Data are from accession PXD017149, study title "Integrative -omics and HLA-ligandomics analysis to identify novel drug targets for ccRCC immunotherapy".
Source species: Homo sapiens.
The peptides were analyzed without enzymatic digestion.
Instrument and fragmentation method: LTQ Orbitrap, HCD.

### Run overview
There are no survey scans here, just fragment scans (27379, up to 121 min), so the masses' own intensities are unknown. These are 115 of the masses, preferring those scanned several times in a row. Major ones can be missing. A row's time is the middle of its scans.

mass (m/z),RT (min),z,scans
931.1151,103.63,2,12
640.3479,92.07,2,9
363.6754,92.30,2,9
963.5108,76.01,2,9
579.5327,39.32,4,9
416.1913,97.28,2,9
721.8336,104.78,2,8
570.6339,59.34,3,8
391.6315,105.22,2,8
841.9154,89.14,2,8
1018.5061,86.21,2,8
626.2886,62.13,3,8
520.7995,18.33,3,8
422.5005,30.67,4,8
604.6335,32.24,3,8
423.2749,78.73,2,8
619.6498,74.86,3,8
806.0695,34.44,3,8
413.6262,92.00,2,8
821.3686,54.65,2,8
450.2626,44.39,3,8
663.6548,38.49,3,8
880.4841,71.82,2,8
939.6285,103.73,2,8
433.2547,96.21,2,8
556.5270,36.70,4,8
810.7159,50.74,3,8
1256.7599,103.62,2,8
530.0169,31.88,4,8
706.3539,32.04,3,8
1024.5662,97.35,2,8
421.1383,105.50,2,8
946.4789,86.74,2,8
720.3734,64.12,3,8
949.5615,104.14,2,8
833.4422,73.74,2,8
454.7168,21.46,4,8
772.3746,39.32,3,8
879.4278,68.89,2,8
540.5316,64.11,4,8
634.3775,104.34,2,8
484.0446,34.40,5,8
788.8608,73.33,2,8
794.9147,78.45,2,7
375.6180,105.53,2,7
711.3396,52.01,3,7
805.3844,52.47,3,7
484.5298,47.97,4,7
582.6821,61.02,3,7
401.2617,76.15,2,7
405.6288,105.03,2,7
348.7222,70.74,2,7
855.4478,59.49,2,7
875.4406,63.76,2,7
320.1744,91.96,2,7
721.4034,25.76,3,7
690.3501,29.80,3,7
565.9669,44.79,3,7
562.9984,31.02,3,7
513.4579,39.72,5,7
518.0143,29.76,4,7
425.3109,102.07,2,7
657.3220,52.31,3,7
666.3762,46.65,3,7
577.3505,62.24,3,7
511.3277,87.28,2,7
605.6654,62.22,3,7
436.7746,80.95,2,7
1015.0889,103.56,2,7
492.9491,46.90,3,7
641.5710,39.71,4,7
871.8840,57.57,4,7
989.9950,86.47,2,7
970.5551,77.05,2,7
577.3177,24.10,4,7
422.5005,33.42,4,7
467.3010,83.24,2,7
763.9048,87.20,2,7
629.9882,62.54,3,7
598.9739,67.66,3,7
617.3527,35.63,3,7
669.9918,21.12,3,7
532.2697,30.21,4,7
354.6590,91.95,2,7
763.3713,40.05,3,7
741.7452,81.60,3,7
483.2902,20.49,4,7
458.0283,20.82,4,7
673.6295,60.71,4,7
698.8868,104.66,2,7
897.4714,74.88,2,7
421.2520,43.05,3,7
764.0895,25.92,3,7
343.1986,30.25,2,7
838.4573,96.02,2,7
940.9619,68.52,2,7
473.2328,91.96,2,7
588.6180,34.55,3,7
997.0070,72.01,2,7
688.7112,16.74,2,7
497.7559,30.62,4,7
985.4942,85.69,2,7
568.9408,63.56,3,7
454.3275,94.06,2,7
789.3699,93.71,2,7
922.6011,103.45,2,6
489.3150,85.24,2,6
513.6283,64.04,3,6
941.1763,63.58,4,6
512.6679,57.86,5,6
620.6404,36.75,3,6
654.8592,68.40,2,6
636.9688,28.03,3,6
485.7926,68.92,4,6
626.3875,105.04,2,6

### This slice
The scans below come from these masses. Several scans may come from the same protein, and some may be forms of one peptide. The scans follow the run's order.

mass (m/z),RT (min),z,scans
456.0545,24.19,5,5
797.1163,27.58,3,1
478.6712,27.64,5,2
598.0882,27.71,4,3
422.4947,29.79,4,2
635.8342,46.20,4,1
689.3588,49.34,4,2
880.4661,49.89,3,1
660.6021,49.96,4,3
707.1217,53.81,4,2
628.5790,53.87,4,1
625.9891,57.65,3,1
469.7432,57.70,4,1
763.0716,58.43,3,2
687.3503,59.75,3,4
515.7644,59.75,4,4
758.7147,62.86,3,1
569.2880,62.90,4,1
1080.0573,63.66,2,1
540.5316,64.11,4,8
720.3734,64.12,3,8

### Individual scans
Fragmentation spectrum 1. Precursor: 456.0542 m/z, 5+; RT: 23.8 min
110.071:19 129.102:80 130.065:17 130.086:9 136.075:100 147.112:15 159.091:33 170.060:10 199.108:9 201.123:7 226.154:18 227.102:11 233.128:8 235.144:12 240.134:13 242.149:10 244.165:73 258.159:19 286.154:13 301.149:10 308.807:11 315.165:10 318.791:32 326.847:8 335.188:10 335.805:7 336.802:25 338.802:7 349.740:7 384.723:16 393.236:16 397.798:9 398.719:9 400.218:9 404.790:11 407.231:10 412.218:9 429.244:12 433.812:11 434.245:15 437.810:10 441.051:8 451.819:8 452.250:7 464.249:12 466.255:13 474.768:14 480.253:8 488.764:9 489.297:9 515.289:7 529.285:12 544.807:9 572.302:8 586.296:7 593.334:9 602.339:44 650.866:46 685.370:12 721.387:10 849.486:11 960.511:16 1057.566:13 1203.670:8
Peptide call: KGDKVWVYPPEKKEKGYPK
Posterior probability: 99%
Also possible: n/a
Peak labels: 147.11: y(1), 244.17: y(2), 407.23: y(3), 464.25: y(4), 721.39: y(6), 849.49: y(7), 1203.67: y(10), 602.34: y(10)^2, 650.87: y(11)^2, 434.25: y(11)^3, 301.15: b(3), 429.24: b(4), 488.76: b(8)^2, 129.10: y(1)-H2O, 130.09: y(1)-NH3, 226.15: y(2)-H2O, 544.81: y(9)-H2O^2, 593.33: y(10)-H2O^2, 412.22: b(4)-NH3, 398.72: b(7)-NH3^2, 480.25: b(8)-NH3^2, 199.11: internal-PE-CO, 227.10: internal-PE, 258.16: internal-VW-CO, 286.15: internal-VW, 315.17: internal-EKG, 400.22: internal-GDKV, 452.25: internal-PPEK, 136.08: imm Y, 159.09: imm W

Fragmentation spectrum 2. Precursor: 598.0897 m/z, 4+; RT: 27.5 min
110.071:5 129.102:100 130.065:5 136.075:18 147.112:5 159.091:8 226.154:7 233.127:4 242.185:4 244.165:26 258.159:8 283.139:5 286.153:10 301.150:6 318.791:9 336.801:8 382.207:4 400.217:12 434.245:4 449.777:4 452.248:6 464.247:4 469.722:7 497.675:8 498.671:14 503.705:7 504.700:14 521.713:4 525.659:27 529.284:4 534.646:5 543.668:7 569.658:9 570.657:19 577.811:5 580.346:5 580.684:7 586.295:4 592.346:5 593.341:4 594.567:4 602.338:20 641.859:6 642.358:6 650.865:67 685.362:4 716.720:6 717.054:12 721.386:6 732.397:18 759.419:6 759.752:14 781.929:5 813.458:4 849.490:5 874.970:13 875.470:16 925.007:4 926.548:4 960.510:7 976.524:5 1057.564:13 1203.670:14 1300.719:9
Relative to scan 1, this peptide measures about 113.10 Da heavier. The peaks in common include scan 1's y(1), y(2), y(4), y(6), y(10), y(10)^2, y(11)^2 and y(11)^3.
Peptide call: IKGDKVWVYPPEKKEKGYPK
Posterior probability: 99%
Also possible: n/a
Peak labels: 147.11: y(1), 244.17: y(2), 464.25: y(4), 592.35: y(5), 721.39: y(6), 1203.67: y(10), 602.34: y(10)^2, 1300.72: y(11), 650.87: y(11)^2, 434.25: y(11)^3, 732.40: y(12)^2, 781.93: y(13)^2, 874.97: y(14)^2, 716.72: y(18)^3, 759.42: y(19)^3, 242.19: b(2), 926.55: b(8), 642.36: b(11)^2, 129.10: y(1)-H2O, 226.15: y(2)-H2O, 641.86: y(11)-H2O^2, 301.15: internal-KGD, 400.22: internal-GDKV, 452.25: internal-PPEK, 580.35: internal-PPEKK, 136.08: imm Y, 159.09: imm W, 717.05: y(18)^3 isotope, 759.75: y(19)^3 isotope, 875.47: y(14)^2 isotope

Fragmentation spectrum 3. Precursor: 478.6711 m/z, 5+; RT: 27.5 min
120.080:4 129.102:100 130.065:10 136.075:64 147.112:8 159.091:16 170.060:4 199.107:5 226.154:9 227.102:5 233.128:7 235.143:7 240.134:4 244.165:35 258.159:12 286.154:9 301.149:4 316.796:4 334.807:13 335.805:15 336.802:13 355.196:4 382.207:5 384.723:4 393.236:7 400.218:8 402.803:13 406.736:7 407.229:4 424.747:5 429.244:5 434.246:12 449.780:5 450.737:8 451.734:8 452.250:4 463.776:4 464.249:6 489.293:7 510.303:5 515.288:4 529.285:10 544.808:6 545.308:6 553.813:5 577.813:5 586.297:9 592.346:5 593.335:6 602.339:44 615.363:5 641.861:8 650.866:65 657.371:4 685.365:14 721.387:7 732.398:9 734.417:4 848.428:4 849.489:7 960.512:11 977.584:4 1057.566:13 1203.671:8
The same neutral mass as scan 2, in a different charge state and at about the same time. Recurring here: that scan's y(4), y(5), y(6), y(10), y(10)^2, y(11)^2, y(11)^3 and y(12)^2.
Peptide call: IKGDKVWVYPPEKKEKGYPK
Posterior probability: 99%
Also possible: n/a
Peak labels: 147.11: y(1), 244.17: y(2), 407.23: y(3), 464.25: y(4), 592.35: y(5), 721.39: y(6), 849.49: y(7), 977.58: y(8), 489.29: y(8)^2, 553.81: y(9)^2, 1203.67: y(10), 602.34: y(10)^2, 650.87: y(11)^2, 434.25: y(11)^3, 732.40: y(12)^2, 463.78: b(8)^2, 545.31: b(9)^2, 129.10: y(1)-H2O, 226.15: y(2)-H2O, 544.81: y(9)-H2O^2, 593.34: y(10)-H2O^2, 641.86: y(11)-H2O^2, 199.11: b(4)-NH3^2, 227.10: internal-PE, 258.16: internal-VW-CO, 286.15: internal-VW, 301.15: internal-KGD, 355.20: internal-PEK, 400.22: internal-GDKV, 429.24: internal-KGDK, 452.25: internal-PPEK, 136.08: imm Y, 159.09: imm W

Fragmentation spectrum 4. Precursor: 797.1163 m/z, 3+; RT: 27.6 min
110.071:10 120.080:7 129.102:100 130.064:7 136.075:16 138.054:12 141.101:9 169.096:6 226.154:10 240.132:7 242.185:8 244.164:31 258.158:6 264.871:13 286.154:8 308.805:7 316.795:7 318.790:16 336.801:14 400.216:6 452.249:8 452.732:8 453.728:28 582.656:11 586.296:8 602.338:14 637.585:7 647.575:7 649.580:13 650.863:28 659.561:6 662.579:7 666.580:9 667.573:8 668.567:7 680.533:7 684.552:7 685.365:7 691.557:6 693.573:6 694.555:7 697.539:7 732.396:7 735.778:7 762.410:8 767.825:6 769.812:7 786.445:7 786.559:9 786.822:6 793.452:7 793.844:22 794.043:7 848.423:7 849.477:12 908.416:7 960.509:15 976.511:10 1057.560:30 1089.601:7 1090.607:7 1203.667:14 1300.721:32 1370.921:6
Same neutral mass as scan 2, at another charge and at about the same time. Shared peaks include that scan's b(2), y(2), y(10), y(10)^2, y(11), y(11)^2 and y(12)^2.
Peptide call: IKGDKVWVYPPEKKEKGYPK
Posterior probability: 90%
Also possible: n/a
Peak labels: 244.16: y(2), 849.48: y(7), 1203.67: y(10), 602.34: y(10)^2, 1300.72: y(11), 650.86: y(11)^2, 732.40: y(12)^2, 242.19: b(2), 1089.60: b(9), 129.10: y(1)-H2O, 226.15: y(2)-H2O, 141.10: b(3)-H2O^2, 762.41: b(13)-NH3^2, 400.22: internal-GDKV, 452.25: internal-PPEK, 136.08: imm Y, 1090.61: b(9) isotope

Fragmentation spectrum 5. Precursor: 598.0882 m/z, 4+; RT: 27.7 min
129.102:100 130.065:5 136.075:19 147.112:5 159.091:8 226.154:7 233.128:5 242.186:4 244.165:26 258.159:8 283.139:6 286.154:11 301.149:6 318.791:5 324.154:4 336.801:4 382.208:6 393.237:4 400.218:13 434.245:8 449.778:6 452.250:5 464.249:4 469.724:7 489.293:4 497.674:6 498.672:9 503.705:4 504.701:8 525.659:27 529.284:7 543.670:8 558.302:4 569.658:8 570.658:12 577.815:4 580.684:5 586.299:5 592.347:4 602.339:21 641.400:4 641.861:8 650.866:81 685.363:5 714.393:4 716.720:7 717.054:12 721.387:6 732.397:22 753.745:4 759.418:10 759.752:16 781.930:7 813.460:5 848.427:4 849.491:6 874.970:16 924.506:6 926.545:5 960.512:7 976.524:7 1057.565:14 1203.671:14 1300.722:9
The same neutral mass as scan 4, in a different charge state and at about the same time. Shared peaks include that scan's b(2), y(2), y(10), y(10)^2, y(11), y(11)^2 and y(12)^2.
Peptide call: IKGDKVWVYPPEKKEKGYPK
Posterior probability: 99%
Also possible: n/a
Peak labels: 147.11: y(1), 244.17: y(2), 464.25: y(4), 592.35: y(5), 721.39: y(6), 489.29: y(8)^2, 1203.67: y(10), 602.34: y(10)^2, 1300.72: y(11), 650.87: y(11)^2, 434.25: y(11)^3, 732.40: y(12)^2, 781.93: y(13)^2, 874.97: y(14)^2, 924.51: y(15)^2, 716.72: y(18)^3, 759.42: y(19)^3, 242.19: b(2), 641.40: b(6), 926.55: b(8), 129.10: y(1)-H2O, 226.15: y(2)-H2O, 641.86: y(11)-H2O^2, 258.16: internal-VW-CO, 286.15: internal-VW, 301.15: internal-KGD, 324.15: internal-PPE, 400.22: internal-GDKV, 452.25: internal-PPEK, 136.08: imm Y, 159.09: imm W, 717.05: y(18)^3 isotope, 759.75: y(19)^3 isotope

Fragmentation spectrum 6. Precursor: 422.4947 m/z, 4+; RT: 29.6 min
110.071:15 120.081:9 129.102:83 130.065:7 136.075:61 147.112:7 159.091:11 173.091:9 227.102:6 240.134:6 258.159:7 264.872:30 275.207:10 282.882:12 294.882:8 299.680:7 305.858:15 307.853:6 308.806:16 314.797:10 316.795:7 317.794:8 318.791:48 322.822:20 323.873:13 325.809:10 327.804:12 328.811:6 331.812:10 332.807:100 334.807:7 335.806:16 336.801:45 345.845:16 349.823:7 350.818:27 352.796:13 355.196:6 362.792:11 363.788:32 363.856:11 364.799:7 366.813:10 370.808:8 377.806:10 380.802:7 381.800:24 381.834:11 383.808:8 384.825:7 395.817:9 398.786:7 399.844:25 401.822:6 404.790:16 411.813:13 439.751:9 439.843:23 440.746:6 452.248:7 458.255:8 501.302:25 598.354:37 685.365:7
Against scan 3, the neutral mass is about 702.37 Da lighter. Recurring here: scan 3's y(1). Shifted by that mass, divided by the ion's charge: that scan's y(8) to 275.21 (y(2) here), y(10) to 501.30 (y(4) here), y(11)^2 to 299.68 (y(5)^2 here).
Peptide call: IKGDKVWVYPPEKK
Posterior probability: 90%
Also possible: n/a
Peak labels: 147.11: y(1), 275.21: y(2), 501.30: y(4), 598.35: y(5), 299.68: y(5)^2, 129.10: y(1)-H2O, 136.08: imm Y, 159.09: imm W

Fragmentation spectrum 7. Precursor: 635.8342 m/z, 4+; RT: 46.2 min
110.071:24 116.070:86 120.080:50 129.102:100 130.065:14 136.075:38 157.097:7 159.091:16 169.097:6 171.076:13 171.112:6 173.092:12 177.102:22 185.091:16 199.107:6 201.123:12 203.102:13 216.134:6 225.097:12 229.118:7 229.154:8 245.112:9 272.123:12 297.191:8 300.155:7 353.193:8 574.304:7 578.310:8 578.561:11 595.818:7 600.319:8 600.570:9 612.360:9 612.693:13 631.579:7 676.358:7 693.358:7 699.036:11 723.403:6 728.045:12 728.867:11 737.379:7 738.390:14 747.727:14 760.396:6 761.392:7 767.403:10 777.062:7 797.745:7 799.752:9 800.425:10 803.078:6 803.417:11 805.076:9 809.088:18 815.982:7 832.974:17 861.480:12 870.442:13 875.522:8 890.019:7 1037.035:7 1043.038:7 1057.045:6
Peptide call: KSHKWDRELISERWKNFPSP
Posterior probability: 90%
Also possible: n/a
Peak labels: 116.07: y(1), 203.10: y(2), 300.16: y(3), 216.13: b(2), 353.19: b(3), 177.10: b(3)^2, 747.73: b(17)^3, 809.09: b(19)^3, 185.09: y(2)-H2O, 199.11: b(2)-NH3, 631.58: p-NH3^4, 110.07: imm H, 120.08: imm F, 159.09: imm W

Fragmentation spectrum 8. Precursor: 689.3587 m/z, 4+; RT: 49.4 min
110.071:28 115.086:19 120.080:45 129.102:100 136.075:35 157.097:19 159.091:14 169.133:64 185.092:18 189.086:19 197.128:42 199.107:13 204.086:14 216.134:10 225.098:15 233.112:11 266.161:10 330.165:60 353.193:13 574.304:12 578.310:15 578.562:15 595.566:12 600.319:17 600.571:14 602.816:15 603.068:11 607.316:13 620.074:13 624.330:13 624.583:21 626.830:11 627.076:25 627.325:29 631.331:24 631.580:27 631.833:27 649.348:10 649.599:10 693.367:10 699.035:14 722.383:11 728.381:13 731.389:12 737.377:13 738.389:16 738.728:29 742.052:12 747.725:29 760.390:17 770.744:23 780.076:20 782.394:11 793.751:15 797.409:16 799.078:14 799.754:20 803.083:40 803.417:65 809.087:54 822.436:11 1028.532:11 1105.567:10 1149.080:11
Relative to scan 7, the neutral mass is about 214.10 Da heavier. The peaks in common include scan 7's b(2), b(3), b(17)^3 and b(19)^3. Moved by the same mass: that scan's y(1) to 330.17 (y(3) here).
Peptide call: KSHKWDRELISERWKNFPSPVD
Posterior probability: 90%
Also possible: n/a
Peak labels: 233.11: y(2), 330.17: y(3), 216.13: b(2), 353.19: b(3), 782.39: b(6), 747.73: b(17)^3, 780.08: b(18)^3, 809.09: b(19)^3, 199.11: b(2)-NH3, 110.07: imm H, 120.08: imm F, 159.09: imm W

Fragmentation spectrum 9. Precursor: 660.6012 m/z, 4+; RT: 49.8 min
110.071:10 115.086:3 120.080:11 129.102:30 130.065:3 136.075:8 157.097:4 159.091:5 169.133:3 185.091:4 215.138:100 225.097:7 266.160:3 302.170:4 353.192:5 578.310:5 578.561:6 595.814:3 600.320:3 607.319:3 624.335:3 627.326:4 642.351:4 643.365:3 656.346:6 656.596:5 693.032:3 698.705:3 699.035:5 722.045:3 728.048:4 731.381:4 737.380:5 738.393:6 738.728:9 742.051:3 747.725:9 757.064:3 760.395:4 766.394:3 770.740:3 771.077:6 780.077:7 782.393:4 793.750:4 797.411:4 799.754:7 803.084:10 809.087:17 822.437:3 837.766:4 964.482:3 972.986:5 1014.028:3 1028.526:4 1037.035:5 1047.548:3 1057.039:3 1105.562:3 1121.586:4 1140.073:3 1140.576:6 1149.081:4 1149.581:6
Against scan 7, the neutral mass is about 99.07 Da heavier. Shared peaks include scan 7's b(3), b(17)^3 and b(19)^3. Moved by the same mass: scan 7's y(1) to 215.14 (y(2) here), y(2) to 302.17 (y(3) here).
Peptide call: KSHKWDRELISERWKNFPSPV
Posterior probability: 90%
Also possible: n/a
Peak labels: 215.14: y(2), 302.17: y(3), 837.77: y(20)^3, 353.19: b(3), 782.39: b(6), 1047.55: b(16)^2, 698.71: b(16)^3, 747.73: b(17)^3, 780.08: b(18)^3, 809.09: b(19)^3, 656.35: p-NH3^4, 157.10: internal-PS-CO, 185.09: internal-PS, 225.10: internal-SH, 266.16: internal-HK, 600.32: internal-ERWK, 110.07: imm H, 120.08: imm F, 159.09: imm W, 656.60: p-NH3^4 isotope, 699.04: b(16)^3 isotope

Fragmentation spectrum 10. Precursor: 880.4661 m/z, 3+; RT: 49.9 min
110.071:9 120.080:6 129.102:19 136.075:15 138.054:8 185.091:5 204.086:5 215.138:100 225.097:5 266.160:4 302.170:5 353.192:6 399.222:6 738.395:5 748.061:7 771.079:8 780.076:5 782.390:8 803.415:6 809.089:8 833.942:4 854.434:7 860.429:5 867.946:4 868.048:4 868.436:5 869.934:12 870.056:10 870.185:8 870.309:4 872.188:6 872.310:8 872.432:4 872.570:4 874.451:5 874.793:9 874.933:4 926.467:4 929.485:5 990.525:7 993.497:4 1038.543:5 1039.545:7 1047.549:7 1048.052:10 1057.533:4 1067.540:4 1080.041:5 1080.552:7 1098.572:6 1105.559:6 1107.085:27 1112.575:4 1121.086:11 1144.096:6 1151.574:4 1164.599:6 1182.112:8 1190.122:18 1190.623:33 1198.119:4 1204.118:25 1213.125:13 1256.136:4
The same neutral mass as scan 9, in a different charge state and at about the same time. The peaks in common include scan 9's b(3), b(6), b(16)^2, y(2) and y(3).
Peptide call: KSHKWDRELISERWKNFPSPV
Posterior probability: 99%
Also possible: n/a
Peak labels: 215.14: y(2), 302.17: y(3), 399.22: y(4), 1080.04: y(17)^2, 1144.10: y(18)^2, 1256.14: y(20)^2, 353.19: b(3), 782.39: b(6), 1067.54: b(8), 990.53: b(15)^2, 1047.55: b(16)^2, 1121.09: b(17)^2, 1213.13: b(19)^2, 1038.54: b(16)-H2O^2, 1112.58: b(17)-NH3^2, 1204.12: b(19)-H2O^2, 1039.55: a(8), 874.45: p-H2O^3, 874.79: p-NH3^3, 185.09: internal-PS, 225.10: internal-SH, 266.16: internal-HK, 110.07: imm H, 120.08: imm F, 1048.05: b(16)^2 isotope, 1080.55: y(17)^2 isotope

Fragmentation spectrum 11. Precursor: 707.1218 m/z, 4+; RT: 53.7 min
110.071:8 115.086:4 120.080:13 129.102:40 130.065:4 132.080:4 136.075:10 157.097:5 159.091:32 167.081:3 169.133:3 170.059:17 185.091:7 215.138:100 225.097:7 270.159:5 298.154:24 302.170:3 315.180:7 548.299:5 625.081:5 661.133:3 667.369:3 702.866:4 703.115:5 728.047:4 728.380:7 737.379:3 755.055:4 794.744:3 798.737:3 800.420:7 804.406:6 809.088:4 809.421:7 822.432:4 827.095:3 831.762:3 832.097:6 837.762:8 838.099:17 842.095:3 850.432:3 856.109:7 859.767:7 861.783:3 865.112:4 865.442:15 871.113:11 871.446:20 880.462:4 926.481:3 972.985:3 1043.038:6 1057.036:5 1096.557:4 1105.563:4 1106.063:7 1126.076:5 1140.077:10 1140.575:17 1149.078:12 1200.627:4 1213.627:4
Compared with scan 9, the neutral mass is about 186.08 Da heavier. Shared peaks include scan 9's y(2), y(3) and y(20)^3. Shifted by that mass, divided by the ion's charge: that scan's b(18)^3 to 842.10 (b(19)^3 here), b(19)^3 to 871.11 (b(20)^3 here).
Peptide call: WKSHKWDRELISERWKNFPSPV
Posterior probability: 90%
Also possible: n/a
Peak labels: 215.14: y(2), 302.17: y(3), 837.76: y(20)^3, 880.46: y(21)^3, 315.18: b(2), 667.37: b(5), 926.48: b(14)^2, 842.10: b(19)^3, 871.11: b(20)^3, 298.15: b(2)-NH3, 702.87: p-NH3^4, 157.10: internal-PS-CO, 167.08: internal-PS-H2O, 185.09: internal-PS, 225.10: internal-SH, 110.07: imm H, 120.08: imm F, 159.09: imm W, 703.12: p-NH3^4 isotope, 838.10: y(20)^3 isotope, 871.45: b(20)^3 isotope

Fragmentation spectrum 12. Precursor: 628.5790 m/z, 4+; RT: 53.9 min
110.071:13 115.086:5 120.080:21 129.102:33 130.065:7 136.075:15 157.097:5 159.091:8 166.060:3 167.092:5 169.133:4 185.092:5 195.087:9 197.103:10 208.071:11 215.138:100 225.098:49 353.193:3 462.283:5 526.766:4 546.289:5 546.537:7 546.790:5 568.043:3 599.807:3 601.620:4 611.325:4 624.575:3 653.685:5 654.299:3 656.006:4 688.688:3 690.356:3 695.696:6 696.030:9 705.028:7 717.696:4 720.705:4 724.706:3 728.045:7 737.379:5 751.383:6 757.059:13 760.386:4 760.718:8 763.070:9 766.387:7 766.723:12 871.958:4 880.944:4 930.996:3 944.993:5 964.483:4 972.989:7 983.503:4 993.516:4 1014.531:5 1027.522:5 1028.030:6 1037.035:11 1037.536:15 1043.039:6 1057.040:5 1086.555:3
Compared with scan 9, the neutral mass is about 128.09 Da lighter. Shared peaks include scan 9's y(2). Moved by the same mass, divided by the ion's charge: scan 9's b(3) to 225.10 (b(2) here), b(6) to 654.30 (b(5) here), b(16)^2 to 983.50 (b(15)^2 here), b(16)^3 to 656.01 (b(15)^3 here), b(17)^3 to 705.03 (b(16)^3 here).
Peptide call: SHKWDRELISERWKNFPSPV
Posterior probability: 90%
Also possible: n/a
Peak labels: 215.14: y(2), 546.29: y(5), 763.07: y(18)^3, 225.10: b(2), 353.19: b(3), 654.30: b(5), 526.77: b(8)^2, 983.50: b(15)^2, 656.01: b(15)^3, 1057.04: b(16)^2, 705.03: b(16)^3, 737.38: b(17)^3, 766.39: b(18)^3, 760.39: b(12)-H2O^2, 197.10: a(2), 157.10: internal-PS-CO, 185.09: internal-PS, 110.07: imm H, 120.08: imm F, 159.09: imm W, 766.72: b(18)^3 isotope

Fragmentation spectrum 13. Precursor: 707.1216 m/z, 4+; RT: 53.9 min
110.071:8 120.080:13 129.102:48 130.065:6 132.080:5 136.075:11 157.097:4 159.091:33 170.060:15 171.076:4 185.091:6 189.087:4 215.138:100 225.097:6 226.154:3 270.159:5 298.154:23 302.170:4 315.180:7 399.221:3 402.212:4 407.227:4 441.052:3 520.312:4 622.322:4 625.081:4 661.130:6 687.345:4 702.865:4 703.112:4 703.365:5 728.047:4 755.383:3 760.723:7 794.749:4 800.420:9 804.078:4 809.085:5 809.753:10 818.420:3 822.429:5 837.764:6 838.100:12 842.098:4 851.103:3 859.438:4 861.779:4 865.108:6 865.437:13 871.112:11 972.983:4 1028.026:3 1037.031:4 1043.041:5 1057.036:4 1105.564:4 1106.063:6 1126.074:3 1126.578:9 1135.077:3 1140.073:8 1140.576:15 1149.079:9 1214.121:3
Same precursor as scan 11 and at about the same time. Recurring here: scan 11's b(2), b(19)^3, b(20)^3, y(2), y(3) and y(20)^3.
Peptide call: WKSHKWDRELISERWKNFPSPV
Posterior probability: 90%
Also possible: n/a
Peak labels: 215.14: y(2), 302.17: y(3), 399.22: y(4), 837.76: y(20)^3, 315.18: b(2), 402.21: b(3), 760.72: b(17)^3, 1214.12: b(18)^2, 809.75: b(18)^3, 842.10: b(19)^3, 871.11: b(20)^3, 298.15: b(2)-NH3, 702.87: p-NH3^4, 157.10: internal-PS-CO, 185.09: internal-PS, 225.10: internal-SH, 110.07: imm H, 120.08: imm F, 159.09: imm W, 703.11: p-NH3^4 isotope, 703.37: p-NH3^4 2nd isotope, 838.10: y(20)^3 isotope

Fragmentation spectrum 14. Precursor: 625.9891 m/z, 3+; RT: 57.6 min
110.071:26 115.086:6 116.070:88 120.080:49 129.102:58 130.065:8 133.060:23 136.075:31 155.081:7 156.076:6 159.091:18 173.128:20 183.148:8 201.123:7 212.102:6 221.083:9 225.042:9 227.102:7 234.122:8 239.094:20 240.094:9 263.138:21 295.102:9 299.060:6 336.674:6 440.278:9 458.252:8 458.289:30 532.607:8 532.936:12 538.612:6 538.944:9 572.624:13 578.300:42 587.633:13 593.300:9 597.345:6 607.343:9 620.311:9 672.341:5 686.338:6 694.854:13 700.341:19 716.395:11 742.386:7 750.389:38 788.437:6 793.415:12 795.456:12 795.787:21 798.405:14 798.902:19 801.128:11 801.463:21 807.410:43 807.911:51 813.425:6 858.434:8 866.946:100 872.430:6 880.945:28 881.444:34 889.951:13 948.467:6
Peptide call: WDRELISERWKNFP
Posterior probability: 99%
Also possible: n/a
Peak labels: 116.07: y(1), 263.14: y(2), 700.34: b(5), 813.43: b(6), 593.30: b(9)^2, 686.34: b(10)^2, 750.39: b(11)^2, 807.41: b(12)^2, 880.95: b(13)^2, 798.41: b(12)-H2O^2, 798.90: b(12)-NH3^2, 872.43: b(13)-NH3^2, 672.34: a(5), 620.31: p-NH3^3, 120.08: imm F, 159.09: imm W, 807.91: b(12)^2 isotope, 881.44: b(13)^2 isotope

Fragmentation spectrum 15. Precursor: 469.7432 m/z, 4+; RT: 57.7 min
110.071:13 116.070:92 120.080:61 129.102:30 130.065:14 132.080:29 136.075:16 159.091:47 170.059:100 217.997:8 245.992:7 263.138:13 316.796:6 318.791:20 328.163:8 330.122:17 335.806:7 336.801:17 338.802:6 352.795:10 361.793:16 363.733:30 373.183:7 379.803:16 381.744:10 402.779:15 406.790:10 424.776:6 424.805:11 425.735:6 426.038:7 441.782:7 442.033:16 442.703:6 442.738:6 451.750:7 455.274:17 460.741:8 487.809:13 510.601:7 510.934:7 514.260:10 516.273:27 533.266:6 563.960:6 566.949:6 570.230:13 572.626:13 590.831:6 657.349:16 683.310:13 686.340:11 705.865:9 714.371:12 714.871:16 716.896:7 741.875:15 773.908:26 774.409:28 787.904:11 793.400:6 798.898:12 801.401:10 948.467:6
The same neutral mass as scan 14, at another charge and at about the same time. The peaks in common include scan 14's b(10)^2, y(1) and y(2).
Peptide call: WDRELISERWKNFP
Posterior probability: 90%
Also possible: n/a
Peak labels: 116.07: y(1), 263.14: y(2), 563.96: y(13)^3, 686.34: b(10)^2, 570.23: b(4)-NH3, 683.31: b(5)-NH3, 741.88: b(11)-NH3^2, 798.90: b(12)-NH3^2, 373.18: internal-SER, 514.26: internal-DREL, 120.08: imm F, 159.09: imm W

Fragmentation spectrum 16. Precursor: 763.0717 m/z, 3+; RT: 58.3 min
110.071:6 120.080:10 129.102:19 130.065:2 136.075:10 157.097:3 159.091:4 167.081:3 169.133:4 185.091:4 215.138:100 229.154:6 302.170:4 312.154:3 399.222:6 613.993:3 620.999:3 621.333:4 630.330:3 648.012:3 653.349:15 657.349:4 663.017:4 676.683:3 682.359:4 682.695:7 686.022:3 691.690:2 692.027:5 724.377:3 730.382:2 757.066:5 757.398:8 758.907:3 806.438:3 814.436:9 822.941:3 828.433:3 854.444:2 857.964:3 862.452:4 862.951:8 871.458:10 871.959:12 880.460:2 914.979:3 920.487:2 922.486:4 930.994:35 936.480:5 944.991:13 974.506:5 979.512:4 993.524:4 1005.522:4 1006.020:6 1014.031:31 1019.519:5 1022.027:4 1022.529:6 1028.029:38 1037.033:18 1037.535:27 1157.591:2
Compared with scan 12, the neutral mass is about 224.09 Da lighter. Shared peaks include that scan's y(2). Shifted by that mass, divided by the ion's charge: scan 12's b(15)^2 to 871.46 (b(13)^2 here), b(16)^2 to 944.99 (b(14)^2 here).
Peptide call: KWDRELISERWKNFPSPV
Posterior probability: 99%
Also possible: n/a
Peak labels: 215.14: y(2), 302.17: y(3), 399.22: y(4), 974.51: y(8), 630.33: y(10)^2, 730.38: y(12)^2, 828.43: b(6), 1157.59: b(9), 657.35: b(10)^2, 814.44: b(12)^2, 871.46: b(13)^2, 944.99: b(14)^2, 993.52: b(15)^2, 1037.03: b(16)^2, 920.49: y(15)-H2O^2, 862.45: b(13)-H2O^2, 862.95: b(13)-NH3^2, 936.48: b(14)-NH3^2, 1028.03: b(16)-H2O^2, 757.07: p-H2O^3, 757.40: p-NH3^3, 157.10: internal-PS-CO, 167.08: internal-PS-H2O, 185.09: internal-PS, 120.08: imm F, 159.09: imm W, 871.96: b(13)^2 isotope, 1037.54: b(16)^2 isotope

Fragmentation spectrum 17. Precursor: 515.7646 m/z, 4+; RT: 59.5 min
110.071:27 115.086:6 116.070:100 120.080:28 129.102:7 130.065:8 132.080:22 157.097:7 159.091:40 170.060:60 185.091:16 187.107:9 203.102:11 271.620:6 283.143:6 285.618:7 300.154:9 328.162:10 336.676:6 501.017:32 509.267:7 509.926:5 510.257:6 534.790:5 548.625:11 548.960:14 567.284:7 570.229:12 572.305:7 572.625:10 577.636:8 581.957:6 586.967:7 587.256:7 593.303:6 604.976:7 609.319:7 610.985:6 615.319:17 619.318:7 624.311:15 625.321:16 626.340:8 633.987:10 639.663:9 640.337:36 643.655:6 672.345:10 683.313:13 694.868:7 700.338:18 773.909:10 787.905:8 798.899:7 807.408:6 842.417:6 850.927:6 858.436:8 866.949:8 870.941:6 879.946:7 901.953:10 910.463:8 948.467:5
Relative to scan 14, this peptide measures about 184.08 Da heavier. Recurring here: that scan's b(5), b(9)^2, b(12)^2 and y(1).
Peptide call: WDRELISERWKNFPSP
Posterior probability: 99%
Also possible: n/a
Peak labels: 116.07: y(1), 203.10: y(2), 300.15: y(3), 624.31: y(10)^2, 625.32: y(15)^3, 587.26: b(4), 700.34: b(5), 593.30: b(9)^2, 807.41: b(12)^2, 185.09: y(2)-H2O, 570.23: b(4)-NH3, 285.62: b(4)-NH3^2, 683.31: b(5)-NH3, 798.90: b(12)-NH3^2, 672.35: a(5), 120.08: imm F, 159.09: imm W

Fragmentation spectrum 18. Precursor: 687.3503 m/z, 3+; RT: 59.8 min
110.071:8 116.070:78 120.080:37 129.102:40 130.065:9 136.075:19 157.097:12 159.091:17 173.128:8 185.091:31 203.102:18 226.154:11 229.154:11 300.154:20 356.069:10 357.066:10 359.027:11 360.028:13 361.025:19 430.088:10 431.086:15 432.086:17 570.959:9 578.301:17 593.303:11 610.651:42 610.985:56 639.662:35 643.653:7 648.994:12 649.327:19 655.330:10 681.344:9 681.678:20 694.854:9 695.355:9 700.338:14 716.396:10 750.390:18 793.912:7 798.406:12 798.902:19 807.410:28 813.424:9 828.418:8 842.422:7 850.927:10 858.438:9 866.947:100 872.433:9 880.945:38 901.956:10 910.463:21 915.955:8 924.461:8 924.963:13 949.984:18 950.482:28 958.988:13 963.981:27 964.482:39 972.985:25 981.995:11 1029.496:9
The same neutral mass as scan 17, at another charge and at about the same time. Shared peaks include scan 17's b(5), b(9)^2, b(12)^2, y(1), y(2) and y(3).
Peptide call: WDRELISERWKNFPSP
Posterior probability: 99%
Also possible: n/a
Peak labels: 116.07: y(1), 203.10: y(2), 300.15: y(3), 700.34: b(5), 813.42: b(6), 1029.50: b(8), 593.30: b(9)^2, 750.39: b(11)^2, 807.41: b(12)^2, 880.95: b(13)^2, 972.99: b(15)^2, 185.09: y(2)-H2O, 798.41: b(12)-H2O^2, 798.90: b(12)-NH3^2, 872.43: b(13)-NH3^2, 963.98: b(15)-H2O^2, 964.48: b(15)-NH3^2, 681.34: p-H2O^3, 681.68: p-NH3^3, 120.08: imm F, 159.09: imm W

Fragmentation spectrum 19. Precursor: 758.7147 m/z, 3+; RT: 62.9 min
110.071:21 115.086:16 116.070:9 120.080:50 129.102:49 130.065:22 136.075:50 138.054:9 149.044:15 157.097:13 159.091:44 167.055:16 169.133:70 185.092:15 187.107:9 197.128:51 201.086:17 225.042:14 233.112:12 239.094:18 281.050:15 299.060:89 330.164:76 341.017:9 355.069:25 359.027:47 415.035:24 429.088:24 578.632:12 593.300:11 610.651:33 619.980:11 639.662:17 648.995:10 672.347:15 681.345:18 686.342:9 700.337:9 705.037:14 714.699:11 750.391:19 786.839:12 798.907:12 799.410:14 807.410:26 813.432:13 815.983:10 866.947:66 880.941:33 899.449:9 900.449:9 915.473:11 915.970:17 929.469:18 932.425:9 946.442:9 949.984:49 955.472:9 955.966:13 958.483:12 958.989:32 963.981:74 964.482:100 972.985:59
Relative to scan 17, this peptide measures about 214.09 Da heavier. The peaks in common include scan 17's b(5), b(9)^2 and b(12)^2. Shifted by that mass: that scan's y(1) to 330.16 (y(3) here).
Peptide call: WDRELISERWKNFPSPVD
Posterior probability: 99%
Also possible: n/a
Peak labels: 233.11: y(2), 330.16: y(3), 700.34: b(5), 900.45: b(7), 593.30: b(9)^2, 686.34: b(10)^2, 750.39: b(11)^2, 807.41: b(12)^2, 880.94: b(13)^2, 929.47: b(14)^2, 972.99: b(15)^2, 963.98: b(15)-H2O^2, 964.48: b(15)-NH3^2, 672.35: a(5), 120.08: imm F, 159.09: imm W

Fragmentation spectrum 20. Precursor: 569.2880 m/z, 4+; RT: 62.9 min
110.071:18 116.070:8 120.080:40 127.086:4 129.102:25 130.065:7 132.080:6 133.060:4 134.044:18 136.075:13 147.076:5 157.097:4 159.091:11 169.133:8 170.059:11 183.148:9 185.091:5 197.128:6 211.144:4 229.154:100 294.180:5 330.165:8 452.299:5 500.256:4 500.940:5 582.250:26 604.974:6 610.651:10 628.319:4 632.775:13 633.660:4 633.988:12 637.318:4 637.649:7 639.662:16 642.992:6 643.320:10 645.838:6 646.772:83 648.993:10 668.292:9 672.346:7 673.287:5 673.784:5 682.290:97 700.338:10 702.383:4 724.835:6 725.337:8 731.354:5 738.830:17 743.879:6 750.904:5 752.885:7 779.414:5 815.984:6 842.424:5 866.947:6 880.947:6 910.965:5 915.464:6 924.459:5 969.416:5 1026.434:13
Same neutral mass as scan 19, at another charge and at about the same time. The peaks in common include that scan's b(5), b(13)^2 and y(3).
Peptide call: WDRELISERWKNFPSPVD
Posterior probability: 90%
Also possible: n/a
Peak labels: 134.04: y(1), 330.17: y(3), 731.35: y(12)^2, 700.34: b(5), 880.95: b(13)^2, 648.99: b(15)^3, 672.35: a(5), 120.08: imm F, 159.09: imm W

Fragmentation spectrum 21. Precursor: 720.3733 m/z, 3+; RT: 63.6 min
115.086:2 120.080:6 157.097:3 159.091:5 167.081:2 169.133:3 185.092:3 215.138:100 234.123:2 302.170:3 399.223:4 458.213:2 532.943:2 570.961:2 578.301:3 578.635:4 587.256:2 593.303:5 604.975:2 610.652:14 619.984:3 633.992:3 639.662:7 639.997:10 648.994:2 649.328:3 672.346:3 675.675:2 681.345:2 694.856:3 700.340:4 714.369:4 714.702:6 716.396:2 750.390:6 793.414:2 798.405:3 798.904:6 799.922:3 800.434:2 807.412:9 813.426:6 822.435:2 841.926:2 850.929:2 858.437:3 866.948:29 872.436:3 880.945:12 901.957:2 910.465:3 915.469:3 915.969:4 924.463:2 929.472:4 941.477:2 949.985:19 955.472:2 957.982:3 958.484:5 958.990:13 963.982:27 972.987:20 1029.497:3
Against scan 17, this peptide measures about 99.07 Da heavier. The peaks in common include that scan's b(4), b(5), b(9)^2 and b(12)^2. Shifted by that mass: that scan's y(1) to 215.14 (y(2) here), y(2) to 302.17 (y(3) here), y(3) to 399.22 (y(4) here).
Peptide call: WDRELISERWKNFPSPV
Posterior probability: 99%
Also possible: n/a
Peak labels: 215.14: y(2), 302.17: y(3), 399.22: y(4), 458.21: b(3), 587.26: b(4), 700.34: b(5), 813.43: b(6), 1029.50: b(8), 593.30: b(9)^2, 750.39: b(11)^2, 807.41: b(12)^2, 880.95: b(13)^2, 929.47: b(14)^2, 972.99: b(15)^2, 798.41: b(12)-H2O^2, 798.90: b(12)-NH3^2, 872.44: b(13)-NH3^2, 963.98: b(15)-H2O^2, 672.35: a(5), 714.37: p-H2O^3, 714.70: p-NH3^3, 157.10: internal-PS-CO, 167.08: internal-PS-H2O, 185.09: internal-PS, 120.08: imm F, 159.09: imm W

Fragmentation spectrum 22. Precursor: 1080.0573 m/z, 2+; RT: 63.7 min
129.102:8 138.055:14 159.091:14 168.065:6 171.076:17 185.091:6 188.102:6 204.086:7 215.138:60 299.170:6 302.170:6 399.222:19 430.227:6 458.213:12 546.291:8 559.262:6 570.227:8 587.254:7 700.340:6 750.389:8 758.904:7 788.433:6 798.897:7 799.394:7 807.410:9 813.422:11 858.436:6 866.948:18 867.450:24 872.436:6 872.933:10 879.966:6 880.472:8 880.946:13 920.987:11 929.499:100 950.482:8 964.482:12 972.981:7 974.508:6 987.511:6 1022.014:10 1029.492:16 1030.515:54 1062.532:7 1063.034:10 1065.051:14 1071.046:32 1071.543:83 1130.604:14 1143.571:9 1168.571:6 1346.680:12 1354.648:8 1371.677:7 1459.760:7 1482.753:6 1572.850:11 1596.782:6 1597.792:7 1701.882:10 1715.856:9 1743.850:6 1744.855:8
The same neutral mass as scan 21, in a different charge state and at about the same time. The peaks in common include that scan's b(8), b(11)^2, b(12)^2, b(13)^2, b(15)^2, y(2), y(3) and y(4).
Peptide call: WDRELISERWKNFPSPV
Posterior probability: 99%
Also possible: n/a
Peak labels: 215.14: y(2), 302.17: y(3), 399.22: y(4), 546.29: y(5), 788.43: y(7), 974.51: y(8), 1130.60: y(9), 1346.68: y(11), 1459.76: y(12), 1572.85: y(13), 1701.88: y(14), 929.50: y(15)^2, 458.21: b(3), 587.25: b(4), 700.34: b(5), 813.42: b(6), 1029.49: b(8), 1371.68: b(10), 750.39: b(11)^2, 807.41: b(12)^2, 880.95: b(13)^2, 972.98: b(15)^2, 920.99: y(15)-NH3^2, 570.23: b(4)-NH3, 1168.57: b(9)-NH3, 1354.65: b(10)-NH3, 1482.75: b(11)-NH3, 1596.78: b(12)-NH3, 798.90: b(12)-NH3^2, 1743.85: b(13)-NH3, 872.44: b(13)-NH3^2, 964.48: b(15)-NH3^2, 559.26: a(4), 1071.05: p-H2O^2, 1071.54: p-NH3^2, 185.09: internal-PS, 159.09: imm W, 799.39: b(12)-NH3^2 isotope, 872.93: b(13)-NH3^2 isotope, 1597.79: b(12)-NH3 isotope, 1744.86: b(13)-NH3 isotope

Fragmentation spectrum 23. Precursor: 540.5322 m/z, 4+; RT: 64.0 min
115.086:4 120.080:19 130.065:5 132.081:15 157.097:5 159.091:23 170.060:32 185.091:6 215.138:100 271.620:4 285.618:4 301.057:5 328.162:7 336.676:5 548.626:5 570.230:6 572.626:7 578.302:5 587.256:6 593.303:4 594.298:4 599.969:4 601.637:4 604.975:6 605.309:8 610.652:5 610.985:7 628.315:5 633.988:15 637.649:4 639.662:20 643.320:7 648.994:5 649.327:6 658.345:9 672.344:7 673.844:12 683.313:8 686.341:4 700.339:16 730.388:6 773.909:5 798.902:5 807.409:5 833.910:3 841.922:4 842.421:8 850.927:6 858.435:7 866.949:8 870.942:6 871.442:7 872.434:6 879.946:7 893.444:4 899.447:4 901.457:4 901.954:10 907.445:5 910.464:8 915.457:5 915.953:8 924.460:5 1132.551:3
The same neutral mass as scan 22, in a different charge state and at about the same time. Shared peaks include that scan's b(4), b(5), b(12)^2 and y(2).
Peptide call: WDRELISERWKNFPSPV
Posterior probability: 99%
Also possible: n/a
Peak labels: 215.14: y(2), 673.84: y(11)^2, 730.39: y(12)^2, 658.35: y(16)^3, 587.26: b(4), 700.34: b(5), 593.30: b(9)^2, 686.34: b(10)^2, 807.41: b(12)^2, 648.99: b(15)^3, 570.23: b(4)-NH3, 285.62: b(4)-NH3^2, 683.31: b(5)-NH3, 798.90: b(12)-NH3^2, 872.43: b(13)-NH3^2, 672.34: a(5), 157.10: internal-PS-CO, 185.09: internal-PS, 120.08: imm F, 159.09: imm W, 649.33: b(15)^3 isotope

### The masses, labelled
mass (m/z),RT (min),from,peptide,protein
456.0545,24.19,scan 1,KGDKVWVYPPEKKEKGYPK,HPX
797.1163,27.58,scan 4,IKGDKVWVYPPEKKEKGYPK,HPX
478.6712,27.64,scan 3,IKGDKVWVYPPEKKEKGYPK,HPX
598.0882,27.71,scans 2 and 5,IKGDKVWVYPPEKKEKGYPK,HPX
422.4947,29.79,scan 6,IKGDKVWVYPPEKK,HPX
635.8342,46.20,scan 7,KSHKWDRELISERWKNFPSP,HPX
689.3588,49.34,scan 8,KSHKWDRELISERWKNFPSPVD,HPX
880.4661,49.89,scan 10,KSHKWDRELISERWKNFPSPV,HPX
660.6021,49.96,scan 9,KSHKWDRELISERWKNFPSPV,HPX
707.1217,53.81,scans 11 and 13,WKSHKWDRELISERWKNFPSPV,HPX
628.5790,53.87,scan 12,SHKWDRELISERWKNFPSPV,HPX
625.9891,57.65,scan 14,WDRELISERWKNFP,HPX
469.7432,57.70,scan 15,WDRELISERWKNFP,HPX
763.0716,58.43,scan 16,KWDRELISERWKNFPSPV,HPX
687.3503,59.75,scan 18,WDRELISERWKNFPSP,HPX
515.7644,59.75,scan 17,WDRELISERWKNFPSP,HPX
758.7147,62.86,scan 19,WDRELISERWKNFPSPVD,HPX
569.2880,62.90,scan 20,WDRELISERWKNFPSPVD,HPX
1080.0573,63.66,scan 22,WDRELISERWKNFPSPV,HPX
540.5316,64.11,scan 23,WDRELISERWKNFPSPV,HPX
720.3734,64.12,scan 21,WDRELISERWKNFPSPV,HPX

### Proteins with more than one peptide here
- Scans 1, 2, 3, 4, 5, 6, 7, 8, 9, 10, 11, 12, 13, 14, 15, 16, 17, 18, 19, 20, 21, 22 and 23: 13 peptides of Hemopexin (HPX, P02790). These scans cover residues 76-98 and 111-130 of its 462 residues.